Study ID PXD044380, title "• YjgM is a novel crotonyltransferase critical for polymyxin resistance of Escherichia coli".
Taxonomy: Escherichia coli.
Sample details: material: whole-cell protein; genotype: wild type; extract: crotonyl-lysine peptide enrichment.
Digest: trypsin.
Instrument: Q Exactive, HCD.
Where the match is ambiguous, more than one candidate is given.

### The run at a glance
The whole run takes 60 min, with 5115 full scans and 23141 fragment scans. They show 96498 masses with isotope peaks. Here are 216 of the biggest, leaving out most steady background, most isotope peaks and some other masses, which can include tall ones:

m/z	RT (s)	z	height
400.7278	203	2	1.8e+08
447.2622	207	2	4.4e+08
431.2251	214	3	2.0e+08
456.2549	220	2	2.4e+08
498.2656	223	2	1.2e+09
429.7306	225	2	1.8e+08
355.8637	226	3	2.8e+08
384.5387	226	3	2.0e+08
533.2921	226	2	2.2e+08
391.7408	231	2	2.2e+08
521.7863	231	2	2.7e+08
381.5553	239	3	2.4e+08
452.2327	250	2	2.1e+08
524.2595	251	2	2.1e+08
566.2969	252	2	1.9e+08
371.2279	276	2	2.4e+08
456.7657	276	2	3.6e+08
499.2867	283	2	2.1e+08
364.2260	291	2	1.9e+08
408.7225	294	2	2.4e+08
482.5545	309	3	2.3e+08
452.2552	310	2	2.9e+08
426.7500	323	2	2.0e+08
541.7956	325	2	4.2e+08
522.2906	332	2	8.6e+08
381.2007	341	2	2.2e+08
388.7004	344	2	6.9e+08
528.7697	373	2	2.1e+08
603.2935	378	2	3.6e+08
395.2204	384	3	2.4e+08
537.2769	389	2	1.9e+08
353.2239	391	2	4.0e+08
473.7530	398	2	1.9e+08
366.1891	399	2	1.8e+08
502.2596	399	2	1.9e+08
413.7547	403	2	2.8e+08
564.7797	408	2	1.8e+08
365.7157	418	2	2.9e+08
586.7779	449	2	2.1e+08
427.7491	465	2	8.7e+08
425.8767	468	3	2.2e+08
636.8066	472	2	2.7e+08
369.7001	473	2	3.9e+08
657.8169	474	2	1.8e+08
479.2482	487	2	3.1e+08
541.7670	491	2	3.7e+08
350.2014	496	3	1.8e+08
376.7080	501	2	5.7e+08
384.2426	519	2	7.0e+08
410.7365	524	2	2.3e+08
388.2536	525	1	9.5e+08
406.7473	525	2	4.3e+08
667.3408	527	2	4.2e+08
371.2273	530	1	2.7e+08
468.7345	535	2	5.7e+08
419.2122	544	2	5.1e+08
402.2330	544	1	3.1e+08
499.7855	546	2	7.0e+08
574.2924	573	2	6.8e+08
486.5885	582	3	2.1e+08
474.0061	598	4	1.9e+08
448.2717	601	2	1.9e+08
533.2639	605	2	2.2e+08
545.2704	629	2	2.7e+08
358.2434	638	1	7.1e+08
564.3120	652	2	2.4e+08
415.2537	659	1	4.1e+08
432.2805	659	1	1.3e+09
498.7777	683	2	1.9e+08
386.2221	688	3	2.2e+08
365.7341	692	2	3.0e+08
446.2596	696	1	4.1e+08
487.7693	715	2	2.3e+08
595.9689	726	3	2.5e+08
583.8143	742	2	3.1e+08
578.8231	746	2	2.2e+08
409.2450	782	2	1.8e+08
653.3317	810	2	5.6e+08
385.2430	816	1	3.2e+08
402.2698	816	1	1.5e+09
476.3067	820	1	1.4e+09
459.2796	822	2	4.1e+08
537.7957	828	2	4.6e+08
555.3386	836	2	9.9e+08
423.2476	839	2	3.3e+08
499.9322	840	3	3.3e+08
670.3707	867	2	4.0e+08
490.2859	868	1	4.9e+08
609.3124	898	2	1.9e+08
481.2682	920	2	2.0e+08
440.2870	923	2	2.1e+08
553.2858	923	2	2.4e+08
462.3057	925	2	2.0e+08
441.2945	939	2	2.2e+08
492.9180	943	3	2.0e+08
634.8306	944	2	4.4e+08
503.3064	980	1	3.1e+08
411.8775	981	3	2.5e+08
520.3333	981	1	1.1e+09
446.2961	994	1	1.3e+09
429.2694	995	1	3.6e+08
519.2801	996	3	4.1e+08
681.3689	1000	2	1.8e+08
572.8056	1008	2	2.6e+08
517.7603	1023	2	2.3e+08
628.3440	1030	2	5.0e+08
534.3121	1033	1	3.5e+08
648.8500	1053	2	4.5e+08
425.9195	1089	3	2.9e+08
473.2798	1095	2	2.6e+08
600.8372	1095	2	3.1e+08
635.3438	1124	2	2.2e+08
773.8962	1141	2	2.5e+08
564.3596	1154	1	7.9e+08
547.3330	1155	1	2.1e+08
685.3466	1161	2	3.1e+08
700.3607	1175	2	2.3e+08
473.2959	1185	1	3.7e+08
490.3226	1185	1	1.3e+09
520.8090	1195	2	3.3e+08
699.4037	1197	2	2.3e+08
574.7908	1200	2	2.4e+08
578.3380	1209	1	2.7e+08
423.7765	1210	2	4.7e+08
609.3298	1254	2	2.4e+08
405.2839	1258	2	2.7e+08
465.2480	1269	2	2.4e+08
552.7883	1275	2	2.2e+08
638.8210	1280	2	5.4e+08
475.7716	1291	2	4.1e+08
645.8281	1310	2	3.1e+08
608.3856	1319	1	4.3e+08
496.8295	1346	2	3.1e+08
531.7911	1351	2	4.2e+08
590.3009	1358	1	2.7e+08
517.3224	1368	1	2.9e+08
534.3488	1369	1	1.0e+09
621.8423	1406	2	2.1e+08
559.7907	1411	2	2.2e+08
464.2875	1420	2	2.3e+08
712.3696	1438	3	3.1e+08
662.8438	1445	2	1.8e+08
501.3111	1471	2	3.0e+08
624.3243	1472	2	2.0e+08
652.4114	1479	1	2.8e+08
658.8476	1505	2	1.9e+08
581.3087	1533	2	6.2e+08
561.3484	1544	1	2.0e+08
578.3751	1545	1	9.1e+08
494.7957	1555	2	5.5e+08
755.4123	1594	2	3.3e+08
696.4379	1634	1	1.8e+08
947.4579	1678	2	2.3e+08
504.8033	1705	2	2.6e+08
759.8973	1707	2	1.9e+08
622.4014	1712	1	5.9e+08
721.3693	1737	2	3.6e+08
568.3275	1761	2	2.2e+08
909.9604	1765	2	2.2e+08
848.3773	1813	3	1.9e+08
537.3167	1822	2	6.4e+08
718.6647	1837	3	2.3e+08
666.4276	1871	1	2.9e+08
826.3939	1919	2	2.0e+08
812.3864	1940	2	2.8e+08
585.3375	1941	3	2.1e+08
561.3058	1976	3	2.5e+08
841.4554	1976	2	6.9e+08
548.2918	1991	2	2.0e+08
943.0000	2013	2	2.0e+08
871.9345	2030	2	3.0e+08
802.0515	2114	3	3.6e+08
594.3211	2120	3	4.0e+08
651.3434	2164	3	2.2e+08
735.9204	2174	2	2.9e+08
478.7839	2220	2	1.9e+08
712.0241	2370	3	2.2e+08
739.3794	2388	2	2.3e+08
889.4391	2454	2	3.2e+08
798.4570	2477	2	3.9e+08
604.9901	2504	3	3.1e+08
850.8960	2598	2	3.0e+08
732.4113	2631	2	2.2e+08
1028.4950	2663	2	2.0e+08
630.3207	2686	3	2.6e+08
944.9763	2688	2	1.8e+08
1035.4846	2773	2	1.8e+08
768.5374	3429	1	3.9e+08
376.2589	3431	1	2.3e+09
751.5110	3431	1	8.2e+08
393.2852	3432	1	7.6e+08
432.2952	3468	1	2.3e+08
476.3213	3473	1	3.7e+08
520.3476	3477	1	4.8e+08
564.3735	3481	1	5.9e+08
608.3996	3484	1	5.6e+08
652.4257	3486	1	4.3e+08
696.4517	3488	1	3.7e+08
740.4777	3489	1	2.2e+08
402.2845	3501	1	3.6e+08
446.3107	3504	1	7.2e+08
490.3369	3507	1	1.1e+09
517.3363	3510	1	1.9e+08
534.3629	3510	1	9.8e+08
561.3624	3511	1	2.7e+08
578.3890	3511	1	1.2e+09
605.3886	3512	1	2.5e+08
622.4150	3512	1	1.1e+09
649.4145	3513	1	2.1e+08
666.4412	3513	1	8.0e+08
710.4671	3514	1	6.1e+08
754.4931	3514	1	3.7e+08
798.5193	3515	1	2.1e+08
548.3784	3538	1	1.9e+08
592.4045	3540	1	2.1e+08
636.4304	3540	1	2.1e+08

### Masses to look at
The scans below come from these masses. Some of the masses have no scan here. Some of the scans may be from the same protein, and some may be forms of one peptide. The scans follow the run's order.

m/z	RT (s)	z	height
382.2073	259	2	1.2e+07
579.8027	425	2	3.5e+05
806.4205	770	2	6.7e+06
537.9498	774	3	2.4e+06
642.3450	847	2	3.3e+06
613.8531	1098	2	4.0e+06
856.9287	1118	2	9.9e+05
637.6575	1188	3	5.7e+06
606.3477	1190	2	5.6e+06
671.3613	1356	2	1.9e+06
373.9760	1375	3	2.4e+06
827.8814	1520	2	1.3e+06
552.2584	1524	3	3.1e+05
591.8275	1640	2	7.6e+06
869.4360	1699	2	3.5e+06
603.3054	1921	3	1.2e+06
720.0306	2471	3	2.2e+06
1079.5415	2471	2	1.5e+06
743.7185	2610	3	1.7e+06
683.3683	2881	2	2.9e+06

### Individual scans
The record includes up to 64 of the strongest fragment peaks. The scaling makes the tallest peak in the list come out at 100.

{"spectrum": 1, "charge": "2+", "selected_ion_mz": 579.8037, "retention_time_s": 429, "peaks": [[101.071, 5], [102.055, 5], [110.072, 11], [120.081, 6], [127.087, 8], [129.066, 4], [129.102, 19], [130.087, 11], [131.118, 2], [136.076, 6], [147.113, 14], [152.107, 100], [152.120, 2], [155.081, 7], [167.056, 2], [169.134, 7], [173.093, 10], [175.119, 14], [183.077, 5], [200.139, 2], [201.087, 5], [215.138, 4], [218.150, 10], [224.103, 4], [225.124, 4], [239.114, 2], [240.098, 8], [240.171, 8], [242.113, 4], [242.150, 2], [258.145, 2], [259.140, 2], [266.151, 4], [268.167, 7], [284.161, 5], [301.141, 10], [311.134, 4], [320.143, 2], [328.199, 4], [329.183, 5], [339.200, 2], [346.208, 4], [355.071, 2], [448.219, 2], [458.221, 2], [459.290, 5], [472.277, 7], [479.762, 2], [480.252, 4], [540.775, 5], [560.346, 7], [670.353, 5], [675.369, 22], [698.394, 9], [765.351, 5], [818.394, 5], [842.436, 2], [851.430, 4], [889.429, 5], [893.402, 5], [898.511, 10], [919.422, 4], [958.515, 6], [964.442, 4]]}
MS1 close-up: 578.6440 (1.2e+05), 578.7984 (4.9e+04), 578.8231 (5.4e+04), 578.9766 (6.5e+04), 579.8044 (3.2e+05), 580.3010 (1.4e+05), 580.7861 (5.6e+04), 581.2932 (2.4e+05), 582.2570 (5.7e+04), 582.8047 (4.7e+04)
Plausible peptides:
- EASK[+68.0262]DTLQAK | 0.99
Assignments: 101.071 -> imm(Q), 102.055 -> a1, 129.102 -> y1-H2O, 130.087 -> y1-NH3, 147.113 -> y1, 173.093 -> a2, 183.077 -> b2-H2O, 200.139 -> y2-H2O, 201.087 -> b2, 218.150 -> y2, 328.199 -> y3-H2O, 329.183 -> y3-NH3, 346.208 -> y3, 458.221 -> int(DTLQ), 459.290 -> y4, 479.762 -> y8²⁺, 560.346 -> y5, 675.369 -> y6, 958.515 -> y8

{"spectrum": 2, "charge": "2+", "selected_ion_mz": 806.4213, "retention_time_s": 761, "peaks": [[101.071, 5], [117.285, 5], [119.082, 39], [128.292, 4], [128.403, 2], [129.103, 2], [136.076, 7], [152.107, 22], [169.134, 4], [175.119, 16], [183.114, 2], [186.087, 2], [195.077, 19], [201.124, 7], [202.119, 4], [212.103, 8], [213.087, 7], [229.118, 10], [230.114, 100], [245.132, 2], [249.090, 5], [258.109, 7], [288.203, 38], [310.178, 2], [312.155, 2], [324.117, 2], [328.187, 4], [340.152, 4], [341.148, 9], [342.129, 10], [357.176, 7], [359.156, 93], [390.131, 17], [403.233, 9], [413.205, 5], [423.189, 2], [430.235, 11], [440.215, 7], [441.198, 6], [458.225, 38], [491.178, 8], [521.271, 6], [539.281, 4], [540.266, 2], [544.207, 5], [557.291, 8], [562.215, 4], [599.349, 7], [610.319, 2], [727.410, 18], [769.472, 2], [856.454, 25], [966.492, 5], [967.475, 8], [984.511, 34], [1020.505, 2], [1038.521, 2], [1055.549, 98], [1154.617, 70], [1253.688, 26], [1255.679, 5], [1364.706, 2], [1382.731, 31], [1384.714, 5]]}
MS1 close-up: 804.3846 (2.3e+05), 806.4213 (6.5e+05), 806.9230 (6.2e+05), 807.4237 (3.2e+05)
Plausible peptides:
- TQEVVAQEQK[+68.0262]DLR | 0.99
Assignments: 101.071 -> imm(Q), 175.119 -> y1, 201.124 -> int(EV-CO), 202.119 -> a2, 212.103 -> b2-H2O, 213.087 -> b2-NH3, 229.118 -> int(EV), 230.114 -> b2, 258.109 -> int(QE), 288.203 -> y2, 310.178 -> int(EVV-H2O), 312.155 -> int(K[+68.0262]D), 328.187 -> int(EVV), 341.148 -> b3-H2O, 342.129 -> b3-NH3, 357.176 -> int(QEV), 359.156 -> b3, 403.233 -> y3, 440.215 -> b4-H2O, 441.198 -> b4-NH3, 458.225 -> b4, 539.281 -> b5-H2O, 540.266 -> b5-NH3, 557.291 -> b5, 599.349 -> y4, 610.319 -> b6-H2O, 727.410 -> y5, 856.454 -> y6, 966.492 -> y7-H2O, 984.511 -> y7, 1038.521 -> y8-NH3, 1055.549 -> y8, 1154.617 -> y9, 1253.688 -> y10, 1364.706 -> y11-H2O, 1382.731 -> y11

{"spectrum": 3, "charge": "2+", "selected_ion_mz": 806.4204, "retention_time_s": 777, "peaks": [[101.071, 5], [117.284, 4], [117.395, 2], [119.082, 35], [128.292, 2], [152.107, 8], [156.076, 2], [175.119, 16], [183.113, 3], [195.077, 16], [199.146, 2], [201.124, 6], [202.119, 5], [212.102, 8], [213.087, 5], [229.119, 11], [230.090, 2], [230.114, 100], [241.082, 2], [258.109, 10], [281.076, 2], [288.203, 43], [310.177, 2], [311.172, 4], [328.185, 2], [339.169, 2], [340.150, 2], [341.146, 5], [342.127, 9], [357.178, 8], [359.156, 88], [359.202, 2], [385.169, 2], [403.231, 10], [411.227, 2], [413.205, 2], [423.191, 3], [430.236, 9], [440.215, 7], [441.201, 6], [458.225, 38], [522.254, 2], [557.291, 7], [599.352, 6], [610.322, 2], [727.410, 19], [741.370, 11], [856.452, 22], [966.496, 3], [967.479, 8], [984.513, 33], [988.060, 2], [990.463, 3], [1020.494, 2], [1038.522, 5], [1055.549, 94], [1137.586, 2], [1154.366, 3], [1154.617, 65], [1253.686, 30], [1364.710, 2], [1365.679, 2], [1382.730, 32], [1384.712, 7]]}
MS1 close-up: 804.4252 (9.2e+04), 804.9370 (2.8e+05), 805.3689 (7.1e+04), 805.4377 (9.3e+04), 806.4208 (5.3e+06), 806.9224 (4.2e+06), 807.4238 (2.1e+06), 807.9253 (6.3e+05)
The same precursor as scan 2 and at about the same time. The peaks in common include scan 2's y4, y5, y6, y7, y8, y9, y10 and y11.
Plausible peptides:
- TQEVVAQEQK[+68.0262]DLR | 0.99
Assignments: 101.071 -> imm(Q), 175.119 -> y1, 199.146 -> int(VV), 201.124 -> int(EV-CO), 202.119 -> a2, 212.102 -> b2-H2O, 213.087 -> b2-NH3, 229.119 -> int(EV), 230.114 -> b2, 258.109 -> int(QE), 288.203 -> y2, 310.177 -> int(EVV-H2O), 328.185 -> int(EVV), 339.169 -> int(QEV-H2O), 341.146 -> b3-H2O, 342.127 -> b3-NH3, 357.178 -> int(QEV), 359.156 -> b3, 403.231 -> y3, 440.215 -> b4-H2O, 441.201 -> b4-NH3, 458.225 -> b4, 557.291 -> b5, 599.352 -> y4, 610.322 -> b6-H2O, 727.410 -> y5, 856.452 -> y6, 966.496 -> y7-H2O, 967.479 -> y7-NH3, 984.513 -> y7, 1038.522 -> y8-NH3, 1055.549 -> y8, 1137.586 -> y9-NH3, 1154.617 -> y9, 1253.686 -> y10, 1364.710 -> y11-H2O, 1382.730 -> y11

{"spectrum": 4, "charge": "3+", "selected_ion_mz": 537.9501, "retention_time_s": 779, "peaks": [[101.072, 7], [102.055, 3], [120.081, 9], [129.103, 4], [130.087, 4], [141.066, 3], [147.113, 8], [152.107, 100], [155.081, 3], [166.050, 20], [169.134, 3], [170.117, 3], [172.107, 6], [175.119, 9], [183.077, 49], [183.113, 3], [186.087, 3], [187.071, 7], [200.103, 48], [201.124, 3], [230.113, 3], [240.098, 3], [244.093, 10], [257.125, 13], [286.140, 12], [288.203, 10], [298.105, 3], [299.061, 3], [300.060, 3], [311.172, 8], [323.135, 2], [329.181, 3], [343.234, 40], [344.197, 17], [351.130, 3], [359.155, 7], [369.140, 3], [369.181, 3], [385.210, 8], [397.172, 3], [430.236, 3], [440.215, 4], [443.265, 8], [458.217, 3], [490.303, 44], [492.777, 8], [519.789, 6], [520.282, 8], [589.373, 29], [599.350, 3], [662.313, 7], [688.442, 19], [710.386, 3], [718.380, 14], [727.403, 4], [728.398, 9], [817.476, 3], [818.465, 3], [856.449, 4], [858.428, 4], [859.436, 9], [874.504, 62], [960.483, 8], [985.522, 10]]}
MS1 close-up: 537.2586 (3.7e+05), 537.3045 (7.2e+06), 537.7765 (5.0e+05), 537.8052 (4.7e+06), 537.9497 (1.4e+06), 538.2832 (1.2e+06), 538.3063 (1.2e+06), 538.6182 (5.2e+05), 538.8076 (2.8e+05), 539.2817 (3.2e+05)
The same neutral mass as scan 2, in a different charge state and at about the same time. Recurring here: that scan's b2, b3, b4, y1, y2, y4, y5 and y6.
Plausible peptides:
- TQEVVAQEQK[+68.0262]DLR | 0.90
Assignments: 101.072 -> imm(Q), 102.055 -> imm(E), 175.119 -> y1, 230.113 -> b2, 288.203 -> y2, 359.155 -> b3, 440.215 -> b4-H2O, 458.217 -> b4, 599.350 -> y4, 710.386 -> y5-NH3, 727.403 -> y5, 856.449 -> y6

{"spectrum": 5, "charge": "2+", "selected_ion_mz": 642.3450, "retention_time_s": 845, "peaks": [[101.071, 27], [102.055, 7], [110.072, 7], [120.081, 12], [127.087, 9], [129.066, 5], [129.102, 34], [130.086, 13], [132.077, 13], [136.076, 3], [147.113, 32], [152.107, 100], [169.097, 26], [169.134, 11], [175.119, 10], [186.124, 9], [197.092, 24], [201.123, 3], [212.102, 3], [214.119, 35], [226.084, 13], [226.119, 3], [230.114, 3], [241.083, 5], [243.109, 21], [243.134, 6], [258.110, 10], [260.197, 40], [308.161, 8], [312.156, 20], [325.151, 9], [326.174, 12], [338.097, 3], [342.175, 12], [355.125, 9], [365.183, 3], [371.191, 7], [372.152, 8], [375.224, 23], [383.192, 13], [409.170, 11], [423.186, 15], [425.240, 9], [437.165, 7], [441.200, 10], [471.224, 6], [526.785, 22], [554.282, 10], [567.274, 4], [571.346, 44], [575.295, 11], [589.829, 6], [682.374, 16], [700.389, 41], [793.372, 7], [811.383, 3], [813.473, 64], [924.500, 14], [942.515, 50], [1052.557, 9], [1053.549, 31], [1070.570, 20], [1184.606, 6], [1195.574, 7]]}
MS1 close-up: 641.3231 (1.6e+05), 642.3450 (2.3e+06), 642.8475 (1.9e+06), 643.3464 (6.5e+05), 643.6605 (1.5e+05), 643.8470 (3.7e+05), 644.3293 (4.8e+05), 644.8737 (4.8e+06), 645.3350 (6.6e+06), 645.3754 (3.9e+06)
Plausible peptides:
- VNQELEK[+68.0262]DLK | 0.99
Assignments: 101.071 -> imm(Q), 102.055 -> imm(E), 129.102 -> y1-H2O, 130.086 -> y1-NH3, 147.113 -> y1, 186.124 -> a2, 197.092 -> b2-NH3, 214.119 -> b2, 230.114 -> int(QE-CO), 243.109 -> int(NQ), 243.134 -> int(EL), 258.110 -> int(QE), 260.197 -> y2, 308.161 -> int(EK[+68.0262]-H2O), 312.156 -> int(K[+68.0262]D), 325.151 -> b3-NH3, 326.174 -> int(EK[+68.0262]), 342.175 -> b3, 371.191 -> int(QEL), 372.152 -> int(NQE), 375.224 -> y3, 423.186 -> int(EK[+68.0262]D-H2O), 425.240 -> int(K[+68.0262]DL), 441.200 -> int(EK[+68.0262]D), 471.224 -> b4, 526.785 -> y8-H2O²⁺, 554.282 -> int(LEK[+68.0262]D), 567.274 -> b5-NH3, 571.346 -> y4, 682.374 -> y5-H2O, 700.389 -> y5, 813.473 -> y6, 924.500 -> y7-H2O, 942.515 -> y7, 1052.557 -> y8-H2O, 1053.549 -> y8-NH3, 1070.570 -> y8

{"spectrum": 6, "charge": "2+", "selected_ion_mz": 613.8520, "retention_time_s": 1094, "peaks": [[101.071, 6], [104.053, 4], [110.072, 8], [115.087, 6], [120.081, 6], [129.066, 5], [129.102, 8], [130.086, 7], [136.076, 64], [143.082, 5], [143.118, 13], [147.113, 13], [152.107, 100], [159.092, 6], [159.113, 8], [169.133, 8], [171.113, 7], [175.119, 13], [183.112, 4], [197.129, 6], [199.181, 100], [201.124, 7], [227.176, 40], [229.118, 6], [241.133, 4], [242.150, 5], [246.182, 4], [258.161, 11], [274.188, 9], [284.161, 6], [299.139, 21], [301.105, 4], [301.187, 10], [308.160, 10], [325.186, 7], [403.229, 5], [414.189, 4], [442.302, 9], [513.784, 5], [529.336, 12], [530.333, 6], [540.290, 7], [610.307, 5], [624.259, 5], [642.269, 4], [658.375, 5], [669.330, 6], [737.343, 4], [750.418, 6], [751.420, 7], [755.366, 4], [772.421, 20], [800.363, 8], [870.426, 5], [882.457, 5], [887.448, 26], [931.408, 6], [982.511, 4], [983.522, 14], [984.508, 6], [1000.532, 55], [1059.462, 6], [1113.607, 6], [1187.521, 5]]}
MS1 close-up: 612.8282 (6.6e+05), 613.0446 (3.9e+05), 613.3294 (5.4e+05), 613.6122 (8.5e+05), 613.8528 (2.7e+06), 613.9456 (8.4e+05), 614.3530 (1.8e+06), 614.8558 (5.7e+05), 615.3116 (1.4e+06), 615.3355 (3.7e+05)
Plausible peptides:
- LILDNESK[+68.0262]VK | 0.99
Assignments: 129.102 -> y1-H2O, 130.086 -> y1-NH3, 147.113 -> y1, 199.181 -> a2, 227.176 -> b2, 246.182 -> y2, 442.302 -> y3, 529.336 -> y4, 658.375 -> y5, 772.421 -> y6, 870.426 -> y7-NH3, 887.448 -> y7, 1000.532 -> y8, 1113.607 -> y9

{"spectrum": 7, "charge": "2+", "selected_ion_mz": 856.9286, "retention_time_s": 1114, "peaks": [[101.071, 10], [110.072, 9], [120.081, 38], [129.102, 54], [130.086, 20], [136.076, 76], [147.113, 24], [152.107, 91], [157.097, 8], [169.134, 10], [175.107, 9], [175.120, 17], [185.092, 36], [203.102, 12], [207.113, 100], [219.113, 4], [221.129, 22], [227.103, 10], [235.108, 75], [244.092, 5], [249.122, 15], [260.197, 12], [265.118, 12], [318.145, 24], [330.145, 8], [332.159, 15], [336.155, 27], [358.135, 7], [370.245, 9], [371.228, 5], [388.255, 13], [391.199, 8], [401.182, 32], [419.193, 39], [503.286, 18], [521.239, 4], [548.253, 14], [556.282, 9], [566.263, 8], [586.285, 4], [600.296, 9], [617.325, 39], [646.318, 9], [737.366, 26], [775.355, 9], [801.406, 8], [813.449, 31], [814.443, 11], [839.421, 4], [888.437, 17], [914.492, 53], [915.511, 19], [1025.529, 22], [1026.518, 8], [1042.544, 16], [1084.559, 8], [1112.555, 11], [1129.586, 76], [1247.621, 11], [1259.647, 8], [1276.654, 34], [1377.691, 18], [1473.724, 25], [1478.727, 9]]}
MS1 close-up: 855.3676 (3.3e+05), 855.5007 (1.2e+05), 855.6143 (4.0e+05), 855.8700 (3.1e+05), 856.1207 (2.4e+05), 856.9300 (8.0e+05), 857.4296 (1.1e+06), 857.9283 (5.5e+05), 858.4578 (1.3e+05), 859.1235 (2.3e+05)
Plausible peptides:
- AYTTFSQTK[+68.0262]NDQLK | 0.99
Assignments: 101.071 -> imm(Q), 120.081 -> imm(F), 129.102 -> y1-H2O, 130.086 -> y1-NH3, 136.076 -> imm(Y), 147.113 -> y1, 175.107 -> int(TT-CO), 185.092 -> int(TT-H2O), 203.102 -> int(TT), 207.113 -> a2, 221.129 -> int(TF-CO), 235.108 -> b2, 244.092 -> int(DQ), 249.122 -> int(TF), 260.197 -> y2, 265.118 -> int(YT), 318.145 -> b3-H2O, 336.155 -> b3, 358.135 -> int(NDQ), 370.245 -> y3-H2O, 371.228 -> y3-NH3, 388.255 -> y3, 419.193 -> b4-H2O, 503.286 -> y4, 566.263 -> b5-H2O, 600.296 -> y5-NH3, 617.325 -> y5, 775.355 -> b13-NH3²⁺, 813.449 -> y6, 914.492 -> y7, 1025.529 -> y8-NH3, 1042.544 -> y8, 1112.555 -> y9-NH3, 1129.586 -> y9, 1276.654 -> y10, 1377.691 -> y11

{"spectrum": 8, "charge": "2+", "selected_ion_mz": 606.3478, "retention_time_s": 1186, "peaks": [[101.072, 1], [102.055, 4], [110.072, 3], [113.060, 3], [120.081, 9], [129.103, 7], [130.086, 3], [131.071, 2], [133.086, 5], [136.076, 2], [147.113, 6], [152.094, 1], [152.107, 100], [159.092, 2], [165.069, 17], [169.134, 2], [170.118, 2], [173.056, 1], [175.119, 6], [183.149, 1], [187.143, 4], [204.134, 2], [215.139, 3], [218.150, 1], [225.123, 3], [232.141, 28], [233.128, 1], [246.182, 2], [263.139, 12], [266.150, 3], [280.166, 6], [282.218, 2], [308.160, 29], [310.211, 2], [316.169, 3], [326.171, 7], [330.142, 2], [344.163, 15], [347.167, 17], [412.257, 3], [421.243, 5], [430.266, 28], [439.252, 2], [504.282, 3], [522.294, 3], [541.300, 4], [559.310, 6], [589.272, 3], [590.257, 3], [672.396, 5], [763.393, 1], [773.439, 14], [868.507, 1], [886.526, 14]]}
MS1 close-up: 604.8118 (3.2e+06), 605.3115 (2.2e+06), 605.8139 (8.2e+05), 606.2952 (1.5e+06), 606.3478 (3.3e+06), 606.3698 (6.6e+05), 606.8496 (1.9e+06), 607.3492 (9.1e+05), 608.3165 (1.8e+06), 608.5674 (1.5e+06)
Plausible peptides:
- EK[+68.0262]LTIEPSVK | 0.99
Assignments: 102.055 -> a1, 129.103 -> y1-H2O, 130.086 -> y1-NH3, 147.113 -> y1, 246.182 -> y2, 308.160 -> b2-H2O, 326.171 -> b2, 412.257 -> y4-H2O, 421.243 -> b3-H2O, 430.266 -> y4, 439.252 -> b3, 522.294 -> b4-H2O, 541.300 -> y5-H2O, 559.310 -> y5, 672.396 -> y6, 773.439 -> y7, 868.507 -> y8-H2O, 886.526 -> y8

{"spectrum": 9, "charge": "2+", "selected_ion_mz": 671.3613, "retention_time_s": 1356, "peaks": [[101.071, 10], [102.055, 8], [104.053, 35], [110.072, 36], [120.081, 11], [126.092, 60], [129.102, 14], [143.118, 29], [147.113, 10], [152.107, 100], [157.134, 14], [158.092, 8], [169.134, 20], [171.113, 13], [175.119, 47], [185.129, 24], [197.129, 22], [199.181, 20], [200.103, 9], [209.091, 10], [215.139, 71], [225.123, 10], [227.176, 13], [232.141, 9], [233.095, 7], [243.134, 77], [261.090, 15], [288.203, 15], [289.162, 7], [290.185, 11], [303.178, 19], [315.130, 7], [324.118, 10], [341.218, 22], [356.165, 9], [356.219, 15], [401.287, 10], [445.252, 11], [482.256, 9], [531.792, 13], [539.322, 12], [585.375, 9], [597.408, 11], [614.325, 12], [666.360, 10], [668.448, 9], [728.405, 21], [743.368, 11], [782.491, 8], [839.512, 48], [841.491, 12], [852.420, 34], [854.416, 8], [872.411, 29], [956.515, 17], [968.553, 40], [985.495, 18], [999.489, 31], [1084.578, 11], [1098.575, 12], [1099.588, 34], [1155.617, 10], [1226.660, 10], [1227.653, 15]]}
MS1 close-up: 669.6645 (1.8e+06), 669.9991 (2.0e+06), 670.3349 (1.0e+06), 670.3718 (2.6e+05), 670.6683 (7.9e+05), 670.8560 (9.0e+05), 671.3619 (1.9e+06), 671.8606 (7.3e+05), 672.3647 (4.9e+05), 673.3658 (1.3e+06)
Plausible peptides:
- ELMEGNAK[+68.0262]IIR | 0.99
Assignments: 102.055 -> a1, 104.053 -> imm(M), 158.092 -> y1-NH3, 175.119 -> y1, 215.139 -> a2, 225.123 -> b2-H2O, 243.134 -> b2, 288.203 -> y2, 356.165 -> b3-H2O, 401.287 -> y3, 597.408 -> y4, 668.448 -> y5, 782.491 -> y6, 839.512 -> y7, 968.553 -> y8, 1099.588 -> y9

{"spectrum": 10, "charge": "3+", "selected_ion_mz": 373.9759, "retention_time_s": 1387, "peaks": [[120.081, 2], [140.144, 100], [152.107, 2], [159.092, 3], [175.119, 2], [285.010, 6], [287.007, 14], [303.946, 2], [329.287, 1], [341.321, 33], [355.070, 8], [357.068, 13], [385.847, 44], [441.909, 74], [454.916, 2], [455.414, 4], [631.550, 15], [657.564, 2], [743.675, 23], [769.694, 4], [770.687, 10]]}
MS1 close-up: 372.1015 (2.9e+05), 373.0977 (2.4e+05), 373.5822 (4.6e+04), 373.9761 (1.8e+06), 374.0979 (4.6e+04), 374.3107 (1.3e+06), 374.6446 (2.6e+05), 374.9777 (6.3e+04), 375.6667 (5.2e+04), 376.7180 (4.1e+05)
Plausible peptides: no reliable match

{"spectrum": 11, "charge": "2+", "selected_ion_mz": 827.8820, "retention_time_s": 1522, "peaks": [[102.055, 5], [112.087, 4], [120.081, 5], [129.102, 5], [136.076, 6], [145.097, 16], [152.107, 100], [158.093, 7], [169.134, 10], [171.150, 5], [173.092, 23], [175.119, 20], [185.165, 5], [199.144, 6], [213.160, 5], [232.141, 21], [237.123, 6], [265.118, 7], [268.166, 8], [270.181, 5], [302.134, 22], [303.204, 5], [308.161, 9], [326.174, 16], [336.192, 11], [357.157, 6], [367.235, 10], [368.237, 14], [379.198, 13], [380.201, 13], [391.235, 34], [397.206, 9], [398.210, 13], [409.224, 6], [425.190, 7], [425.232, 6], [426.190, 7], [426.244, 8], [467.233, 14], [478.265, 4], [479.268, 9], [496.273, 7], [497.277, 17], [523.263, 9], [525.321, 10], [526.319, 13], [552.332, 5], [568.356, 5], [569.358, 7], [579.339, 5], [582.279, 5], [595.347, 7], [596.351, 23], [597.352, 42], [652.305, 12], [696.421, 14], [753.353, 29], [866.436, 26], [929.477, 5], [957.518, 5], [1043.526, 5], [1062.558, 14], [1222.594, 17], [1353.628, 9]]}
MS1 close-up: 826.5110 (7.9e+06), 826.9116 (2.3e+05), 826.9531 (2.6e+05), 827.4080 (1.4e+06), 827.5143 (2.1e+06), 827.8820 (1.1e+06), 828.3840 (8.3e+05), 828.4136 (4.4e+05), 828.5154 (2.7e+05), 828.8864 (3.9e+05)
Plausible peptides:
- TAEMC[+57.0215]K[+68.0262]LTENSFR | 0.99
Assignments: 102.055 -> imm(E), 112.087 -> imm(R-NH3), 120.081 -> imm(F), 145.097 -> a2, 158.093 -> y1-NH3, 173.092 -> b2, 175.119 -> y1, 302.134 -> b3, 409.224 -> y3, 523.263 -> y4, 652.305 -> y5, 753.353 -> y6, 866.436 -> y7, 1062.558 -> y8, 1222.594 -> y9, 1353.628 -> y10

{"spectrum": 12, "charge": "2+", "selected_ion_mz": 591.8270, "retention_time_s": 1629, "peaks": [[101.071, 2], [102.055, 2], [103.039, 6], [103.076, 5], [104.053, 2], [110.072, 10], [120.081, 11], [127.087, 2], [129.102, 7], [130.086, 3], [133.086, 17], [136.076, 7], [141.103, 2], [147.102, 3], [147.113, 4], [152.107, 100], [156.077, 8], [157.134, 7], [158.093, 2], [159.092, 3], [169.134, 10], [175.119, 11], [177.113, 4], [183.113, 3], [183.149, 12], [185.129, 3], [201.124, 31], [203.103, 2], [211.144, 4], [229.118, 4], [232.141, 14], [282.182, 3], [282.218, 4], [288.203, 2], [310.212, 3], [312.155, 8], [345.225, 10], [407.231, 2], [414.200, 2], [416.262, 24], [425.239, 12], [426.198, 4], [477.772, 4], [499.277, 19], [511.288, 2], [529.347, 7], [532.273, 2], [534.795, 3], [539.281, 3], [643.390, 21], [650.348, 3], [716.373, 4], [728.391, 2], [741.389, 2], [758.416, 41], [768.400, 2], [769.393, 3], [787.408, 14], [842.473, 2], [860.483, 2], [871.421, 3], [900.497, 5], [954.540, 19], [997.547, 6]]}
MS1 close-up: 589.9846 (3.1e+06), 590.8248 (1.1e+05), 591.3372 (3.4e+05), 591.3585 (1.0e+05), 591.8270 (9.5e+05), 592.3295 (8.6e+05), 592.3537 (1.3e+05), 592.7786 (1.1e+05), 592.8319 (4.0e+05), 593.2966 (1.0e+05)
Plausible peptides:
- DLK[+68.0262]DNIALGR | 0.99
Assignments: 158.093 -> y1-NH3, 175.119 -> y1, 201.124 -> a2, 229.118 -> b2, 232.141 -> y2, 345.225 -> y3, 407.231 -> b3-H2O, 414.200 -> int(DNIA), 416.262 -> y4, 425.239 -> b3, 426.198 -> int(K[+68.0262]DN), 477.772 -> y8²⁺, 529.347 -> y5, 539.281 -> int(LK[+68.0262]DN), 643.390 -> y6, 741.389 -> y7-NH3, 758.416 -> y7, 954.540 -> y8

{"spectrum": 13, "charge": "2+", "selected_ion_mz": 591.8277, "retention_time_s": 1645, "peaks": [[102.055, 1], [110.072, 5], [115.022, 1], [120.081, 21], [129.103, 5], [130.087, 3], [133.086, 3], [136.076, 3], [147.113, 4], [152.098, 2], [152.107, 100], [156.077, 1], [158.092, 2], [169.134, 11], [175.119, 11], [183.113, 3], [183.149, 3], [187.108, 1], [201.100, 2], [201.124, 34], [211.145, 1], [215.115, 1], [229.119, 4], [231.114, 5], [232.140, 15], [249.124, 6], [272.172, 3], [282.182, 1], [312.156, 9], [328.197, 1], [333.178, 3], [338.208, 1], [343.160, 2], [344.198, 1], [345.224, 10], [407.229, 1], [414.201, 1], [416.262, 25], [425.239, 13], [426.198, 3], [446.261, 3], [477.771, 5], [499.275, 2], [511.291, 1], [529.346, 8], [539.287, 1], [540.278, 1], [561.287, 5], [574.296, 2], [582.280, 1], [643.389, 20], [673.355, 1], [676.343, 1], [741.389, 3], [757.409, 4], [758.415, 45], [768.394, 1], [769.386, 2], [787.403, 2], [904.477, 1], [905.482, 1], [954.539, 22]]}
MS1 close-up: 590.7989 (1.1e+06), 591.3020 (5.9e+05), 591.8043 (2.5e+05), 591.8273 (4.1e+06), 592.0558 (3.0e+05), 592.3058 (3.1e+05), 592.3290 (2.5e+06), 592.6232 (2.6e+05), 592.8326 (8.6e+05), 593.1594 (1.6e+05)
The same precursor as scan 12 and at about the same time. Recurring here: that scan's y2, y3, y4, y5, y6, y7, y8 and y8²⁺.
Plausible peptides:
- DLK[+68.0262]DNIALGR | 0.99
Assignments: 158.092 -> y1-NH3, 175.119 -> y1, 201.124 -> a2, 215.115 -> y2-NH3, 229.119 -> b2, 232.140 -> y2, 312.156 -> int(K[+68.0262]D), 328.197 -> y3-NH3, 343.160 -> int(DNI), 345.224 -> y3, 407.229 -> b3-H2O, 414.201 -> int(DNIA), 416.262 -> y4, 425.239 -> b3, 426.198 -> int(K[+68.0262]DN), 477.771 -> y8²⁺, 529.346 -> y5, 539.287 -> int(LK[+68.0262]DN), 643.389 -> y6, 741.389 -> y7-NH3, 758.415 -> y7, 954.539 -> y8

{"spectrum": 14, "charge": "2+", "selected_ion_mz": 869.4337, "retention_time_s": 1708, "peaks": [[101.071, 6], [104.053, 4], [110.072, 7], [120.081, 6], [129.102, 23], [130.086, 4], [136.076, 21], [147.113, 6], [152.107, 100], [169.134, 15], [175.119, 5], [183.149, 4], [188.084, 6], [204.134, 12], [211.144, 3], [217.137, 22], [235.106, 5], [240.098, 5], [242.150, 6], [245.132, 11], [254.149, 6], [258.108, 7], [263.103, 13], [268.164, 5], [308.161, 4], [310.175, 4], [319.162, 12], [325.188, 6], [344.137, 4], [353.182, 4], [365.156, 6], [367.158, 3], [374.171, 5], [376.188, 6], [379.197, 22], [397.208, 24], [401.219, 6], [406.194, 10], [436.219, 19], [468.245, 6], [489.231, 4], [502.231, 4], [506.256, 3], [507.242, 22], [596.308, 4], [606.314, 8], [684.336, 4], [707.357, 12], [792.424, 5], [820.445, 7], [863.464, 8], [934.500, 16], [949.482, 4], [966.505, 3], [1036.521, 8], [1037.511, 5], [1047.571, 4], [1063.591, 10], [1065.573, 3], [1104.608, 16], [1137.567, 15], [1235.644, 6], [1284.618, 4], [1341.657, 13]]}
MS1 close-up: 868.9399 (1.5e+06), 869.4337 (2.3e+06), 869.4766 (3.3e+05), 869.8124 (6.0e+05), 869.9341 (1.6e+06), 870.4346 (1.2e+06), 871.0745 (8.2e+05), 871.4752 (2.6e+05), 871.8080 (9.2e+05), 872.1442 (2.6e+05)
Plausible peptides: unassigned

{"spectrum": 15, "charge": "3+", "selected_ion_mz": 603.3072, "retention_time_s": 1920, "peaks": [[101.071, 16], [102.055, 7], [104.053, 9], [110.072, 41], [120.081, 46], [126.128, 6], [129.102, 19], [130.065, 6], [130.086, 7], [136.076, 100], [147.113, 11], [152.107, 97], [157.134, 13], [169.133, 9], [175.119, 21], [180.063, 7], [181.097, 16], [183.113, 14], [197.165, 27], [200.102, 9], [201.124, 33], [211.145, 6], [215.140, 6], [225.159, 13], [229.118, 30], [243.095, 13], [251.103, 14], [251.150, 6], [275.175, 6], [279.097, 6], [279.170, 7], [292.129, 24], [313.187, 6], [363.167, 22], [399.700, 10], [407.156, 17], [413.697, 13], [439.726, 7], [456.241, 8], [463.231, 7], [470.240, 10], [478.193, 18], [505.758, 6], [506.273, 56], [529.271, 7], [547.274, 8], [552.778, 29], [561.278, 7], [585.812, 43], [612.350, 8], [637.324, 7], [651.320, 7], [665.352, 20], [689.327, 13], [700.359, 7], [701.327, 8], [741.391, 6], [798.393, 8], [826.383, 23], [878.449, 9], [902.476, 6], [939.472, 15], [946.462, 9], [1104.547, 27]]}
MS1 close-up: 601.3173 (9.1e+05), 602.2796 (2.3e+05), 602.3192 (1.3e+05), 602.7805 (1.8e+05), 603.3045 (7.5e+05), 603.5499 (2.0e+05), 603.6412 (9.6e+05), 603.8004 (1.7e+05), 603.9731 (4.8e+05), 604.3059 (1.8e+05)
Plausible peptides:
- IDYQALPEHEK[+68.0262]HIF | 0.40
Assignments: 101.071 -> imm(Q), 102.055 -> imm(E), 110.072 -> imm(H), 120.081 -> imm(F), 136.076 -> imm(Y), 201.124 -> a2, 229.118 -> b2, 279.170 -> y2, 313.187 -> int(QAL), 363.167 -> int(YQA), 407.156 -> int(DYQ), 439.726 -> y6²⁺, 463.231 -> int(HEK[+68.0262]), 478.193 -> int(DYQA), 552.778 -> y8²⁺, 612.350 -> y4, 689.327 -> int(PEHEK[+68.0262]), 700.359 -> y11-NH3²⁺, 741.391 -> y5, 826.383 -> int(PEHEK[+68.0262]H), 878.449 -> y6, 1104.547 -> y8

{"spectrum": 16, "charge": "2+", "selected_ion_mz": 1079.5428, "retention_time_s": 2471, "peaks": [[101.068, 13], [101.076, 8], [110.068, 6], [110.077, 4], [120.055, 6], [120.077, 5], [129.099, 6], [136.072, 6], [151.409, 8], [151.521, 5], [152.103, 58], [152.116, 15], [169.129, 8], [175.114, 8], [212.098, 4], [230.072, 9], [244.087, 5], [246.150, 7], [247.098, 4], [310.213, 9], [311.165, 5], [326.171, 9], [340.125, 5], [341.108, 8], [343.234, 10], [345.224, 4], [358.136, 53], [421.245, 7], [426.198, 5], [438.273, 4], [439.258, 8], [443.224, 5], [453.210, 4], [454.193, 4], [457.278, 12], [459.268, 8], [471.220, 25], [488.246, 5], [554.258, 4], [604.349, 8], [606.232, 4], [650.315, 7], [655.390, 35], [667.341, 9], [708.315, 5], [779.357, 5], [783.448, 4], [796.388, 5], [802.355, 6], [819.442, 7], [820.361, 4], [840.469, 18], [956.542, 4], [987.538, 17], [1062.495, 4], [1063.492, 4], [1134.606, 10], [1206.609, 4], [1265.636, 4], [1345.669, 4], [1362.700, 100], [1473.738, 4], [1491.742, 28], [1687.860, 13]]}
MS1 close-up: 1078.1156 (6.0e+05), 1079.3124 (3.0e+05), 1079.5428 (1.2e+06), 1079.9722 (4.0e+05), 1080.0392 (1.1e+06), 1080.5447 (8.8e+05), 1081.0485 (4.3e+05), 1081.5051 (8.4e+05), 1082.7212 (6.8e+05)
Plausible peptides:
- NDQLK[+68.0262]EPMFFGQPVNVAR | 0.99
Assignments: 310.213 -> int(LK[+68.0262]), 326.171 -> int(K[+68.0262]E), 340.125 -> b3-H2O, 341.108 -> b3-NH3, 345.224 -> y3, 358.136 -> b3, 421.245 -> int(LK[+68.0262]E-H2O), 438.273 -> int(QLK[+68.0262]), 439.258 -> int(LK[+68.0262]E), 443.224 -> a4, 453.210 -> b4-H2O, 454.193 -> b4-NH3, 459.268 -> y4, 471.220 -> b4, 650.315 -> b5-NH3, 655.390 -> y6, 667.341 -> b5, 708.315 -> int(PMFFGQ), 779.357 -> b6-NH3, 783.448 -> y7, 796.388 -> b6, 840.469 -> y8, 987.538 -> y9, 1134.606 -> y10, 1265.636 -> y11, 1345.669 -> y12-NH3, 1362.700 -> y12, 1473.738 -> y13-H2O, 1491.742 -> y13, 1687.860 -> y14

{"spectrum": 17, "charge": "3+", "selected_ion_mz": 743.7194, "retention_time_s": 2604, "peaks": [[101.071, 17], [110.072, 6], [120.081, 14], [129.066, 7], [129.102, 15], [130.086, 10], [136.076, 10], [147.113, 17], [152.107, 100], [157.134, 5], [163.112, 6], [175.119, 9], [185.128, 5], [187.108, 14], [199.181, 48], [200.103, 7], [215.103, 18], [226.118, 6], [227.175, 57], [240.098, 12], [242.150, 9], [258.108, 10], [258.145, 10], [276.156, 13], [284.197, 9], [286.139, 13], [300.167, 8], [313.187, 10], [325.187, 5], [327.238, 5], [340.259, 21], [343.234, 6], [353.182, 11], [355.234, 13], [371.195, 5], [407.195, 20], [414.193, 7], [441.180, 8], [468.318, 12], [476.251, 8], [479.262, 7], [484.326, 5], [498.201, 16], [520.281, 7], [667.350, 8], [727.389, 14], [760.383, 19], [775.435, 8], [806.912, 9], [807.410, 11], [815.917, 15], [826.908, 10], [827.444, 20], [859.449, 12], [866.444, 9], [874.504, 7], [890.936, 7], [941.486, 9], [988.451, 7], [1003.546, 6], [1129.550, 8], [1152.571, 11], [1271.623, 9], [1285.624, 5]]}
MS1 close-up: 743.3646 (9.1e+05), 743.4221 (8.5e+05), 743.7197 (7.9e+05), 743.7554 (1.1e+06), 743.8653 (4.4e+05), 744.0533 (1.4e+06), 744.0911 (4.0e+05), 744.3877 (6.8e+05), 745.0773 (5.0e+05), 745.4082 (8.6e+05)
Plausible peptides:
- LAQYIQQVDDK[+68.0262]VNQELEK | 0.90
Assignments: 101.071 -> imm(Q), 129.102 -> y1-H2O, 130.086 -> y1-NH3, 136.076 -> imm(Y), 147.113 -> y1, 157.134 -> a2, 185.128 -> b2, 258.145 -> y2-H2O, 276.156 -> y2, 313.187 -> b3, 476.251 -> b4, 760.383 -> y6, 827.444 -> b7-H2O, 859.449 -> y7, 1285.624 -> y10

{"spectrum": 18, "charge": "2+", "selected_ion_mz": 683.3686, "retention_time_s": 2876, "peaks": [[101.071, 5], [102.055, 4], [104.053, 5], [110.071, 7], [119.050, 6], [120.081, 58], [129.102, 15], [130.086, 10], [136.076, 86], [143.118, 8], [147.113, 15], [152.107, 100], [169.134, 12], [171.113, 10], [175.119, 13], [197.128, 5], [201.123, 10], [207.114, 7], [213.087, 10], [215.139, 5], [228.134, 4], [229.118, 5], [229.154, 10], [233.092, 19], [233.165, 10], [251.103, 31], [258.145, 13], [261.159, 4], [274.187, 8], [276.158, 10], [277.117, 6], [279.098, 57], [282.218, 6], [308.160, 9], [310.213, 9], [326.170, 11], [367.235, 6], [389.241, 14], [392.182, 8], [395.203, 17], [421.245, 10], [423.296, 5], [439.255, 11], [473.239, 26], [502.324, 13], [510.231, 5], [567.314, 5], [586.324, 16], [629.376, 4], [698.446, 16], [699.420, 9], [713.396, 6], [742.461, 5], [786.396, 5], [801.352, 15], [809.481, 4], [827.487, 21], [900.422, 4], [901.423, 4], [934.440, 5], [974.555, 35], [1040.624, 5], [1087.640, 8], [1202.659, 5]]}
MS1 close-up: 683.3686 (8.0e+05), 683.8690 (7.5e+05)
Plausible peptides:
- YDIFEK[+68.0262]LIEK | 0.99
Assignments: 102.055 -> imm(E), 120.081 -> imm(F), 129.102 -> y1-H2O, 130.086 -> y1-NH3, 136.076 -> imm(Y), 147.113 -> y1, 201.123 -> int(DI-CO), 229.118 -> int(DI), 233.165 -> int(IF-CO), 251.103 -> a2, 258.145 -> y2-H2O, 261.159 -> int(IF), 276.158 -> y2, 277.117 -> int(FE), 279.098 -> b2, 282.218 -> int(K[+68.0262]L-CO), 308.160 -> int(EK[+68.0262]-H2O), 310.213 -> int(K[+68.0262]L), 326.170 -> int(EK[+68.0262]), 389.241 -> y3, 392.182 -> b3, 421.245 -> int(EK[+68.0262]L-H2O), 423.296 -> int(K[+68.0262]LI), 439.255 -> int(EK[+68.0262]L), 473.239 -> int(FEK[+68.0262]), 502.324 -> y4, 586.324 -> int(IFEK[+68.0262]), 698.446 -> y5, 809.481 -> y6-H2O, 827.487 -> y6, 974.555 -> y7, 1087.640 -> y8, 1202.659 -> y9

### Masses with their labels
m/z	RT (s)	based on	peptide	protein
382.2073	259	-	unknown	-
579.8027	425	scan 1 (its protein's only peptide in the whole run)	EASK[+68.0262]DTLQAK	acnA (rests on one peptide)
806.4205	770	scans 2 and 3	TQEVVAQEQK[+68.0262]DLR	wzzB
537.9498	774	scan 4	TQEVVAQEQK[+68.0262]DLR	wzzB
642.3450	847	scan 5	VNQELEK[+68.0262]DLK	wzzB
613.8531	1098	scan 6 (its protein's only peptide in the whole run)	LILDNESK[+68.0262]VK	fliT (rests on one peptide)
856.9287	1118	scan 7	AYTTFSQTK[+68.0262]NDQLK	nrdB
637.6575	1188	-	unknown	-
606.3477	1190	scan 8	EK[+68.0262]LTIEPSVK	wzzB
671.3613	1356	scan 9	ELMEGNAK[+68.0262]IIR	nrdB
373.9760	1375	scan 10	unknown	-
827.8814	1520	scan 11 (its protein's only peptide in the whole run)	TAEMC[+57.0215]K[+68.0262]LTENSFR	wecC (rests on one peptide)
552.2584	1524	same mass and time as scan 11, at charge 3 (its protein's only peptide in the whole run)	TAEMC[+57.0215]K[+68.0262]LTENSFR	wecC (rests on one peptide)
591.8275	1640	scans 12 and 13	DLK[+68.0262]DNIALGR	wzzB
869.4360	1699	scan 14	unknown	-
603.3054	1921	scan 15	IDYQALPEHEK[+68.0262]HIF (only a guess)	nrdB, if the peptide is right
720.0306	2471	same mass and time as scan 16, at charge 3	NDQLK[+68.0262]EPMFFGQPVNVAR	nrdB
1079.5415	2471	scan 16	NDQLK[+68.0262]EPMFFGQPVNVAR	nrdB
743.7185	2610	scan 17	LAQYIQQVDDK[+68.0262]VNQELEK	wzzB
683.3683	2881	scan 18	YDIFEK[+68.0262]LIEK	nrdB

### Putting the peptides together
- Scans 2, 3, 4, 5, 8, 12, 13 and 17: 5 peptides of Chain length determinant protein (wzzB, P76372). These scans cover residues 117-126, 148-175 and 184-196 of its 326 residues.
- Scans 7, 9, 16 and 18: 4 peptides of Ribonucleoside-diphosphate reductase 1 subunit beta (nrdB, P69925). These scans cover residues 2-28, 34-43 and 223-233 of its 376 residues. Scan 15 may belong here too.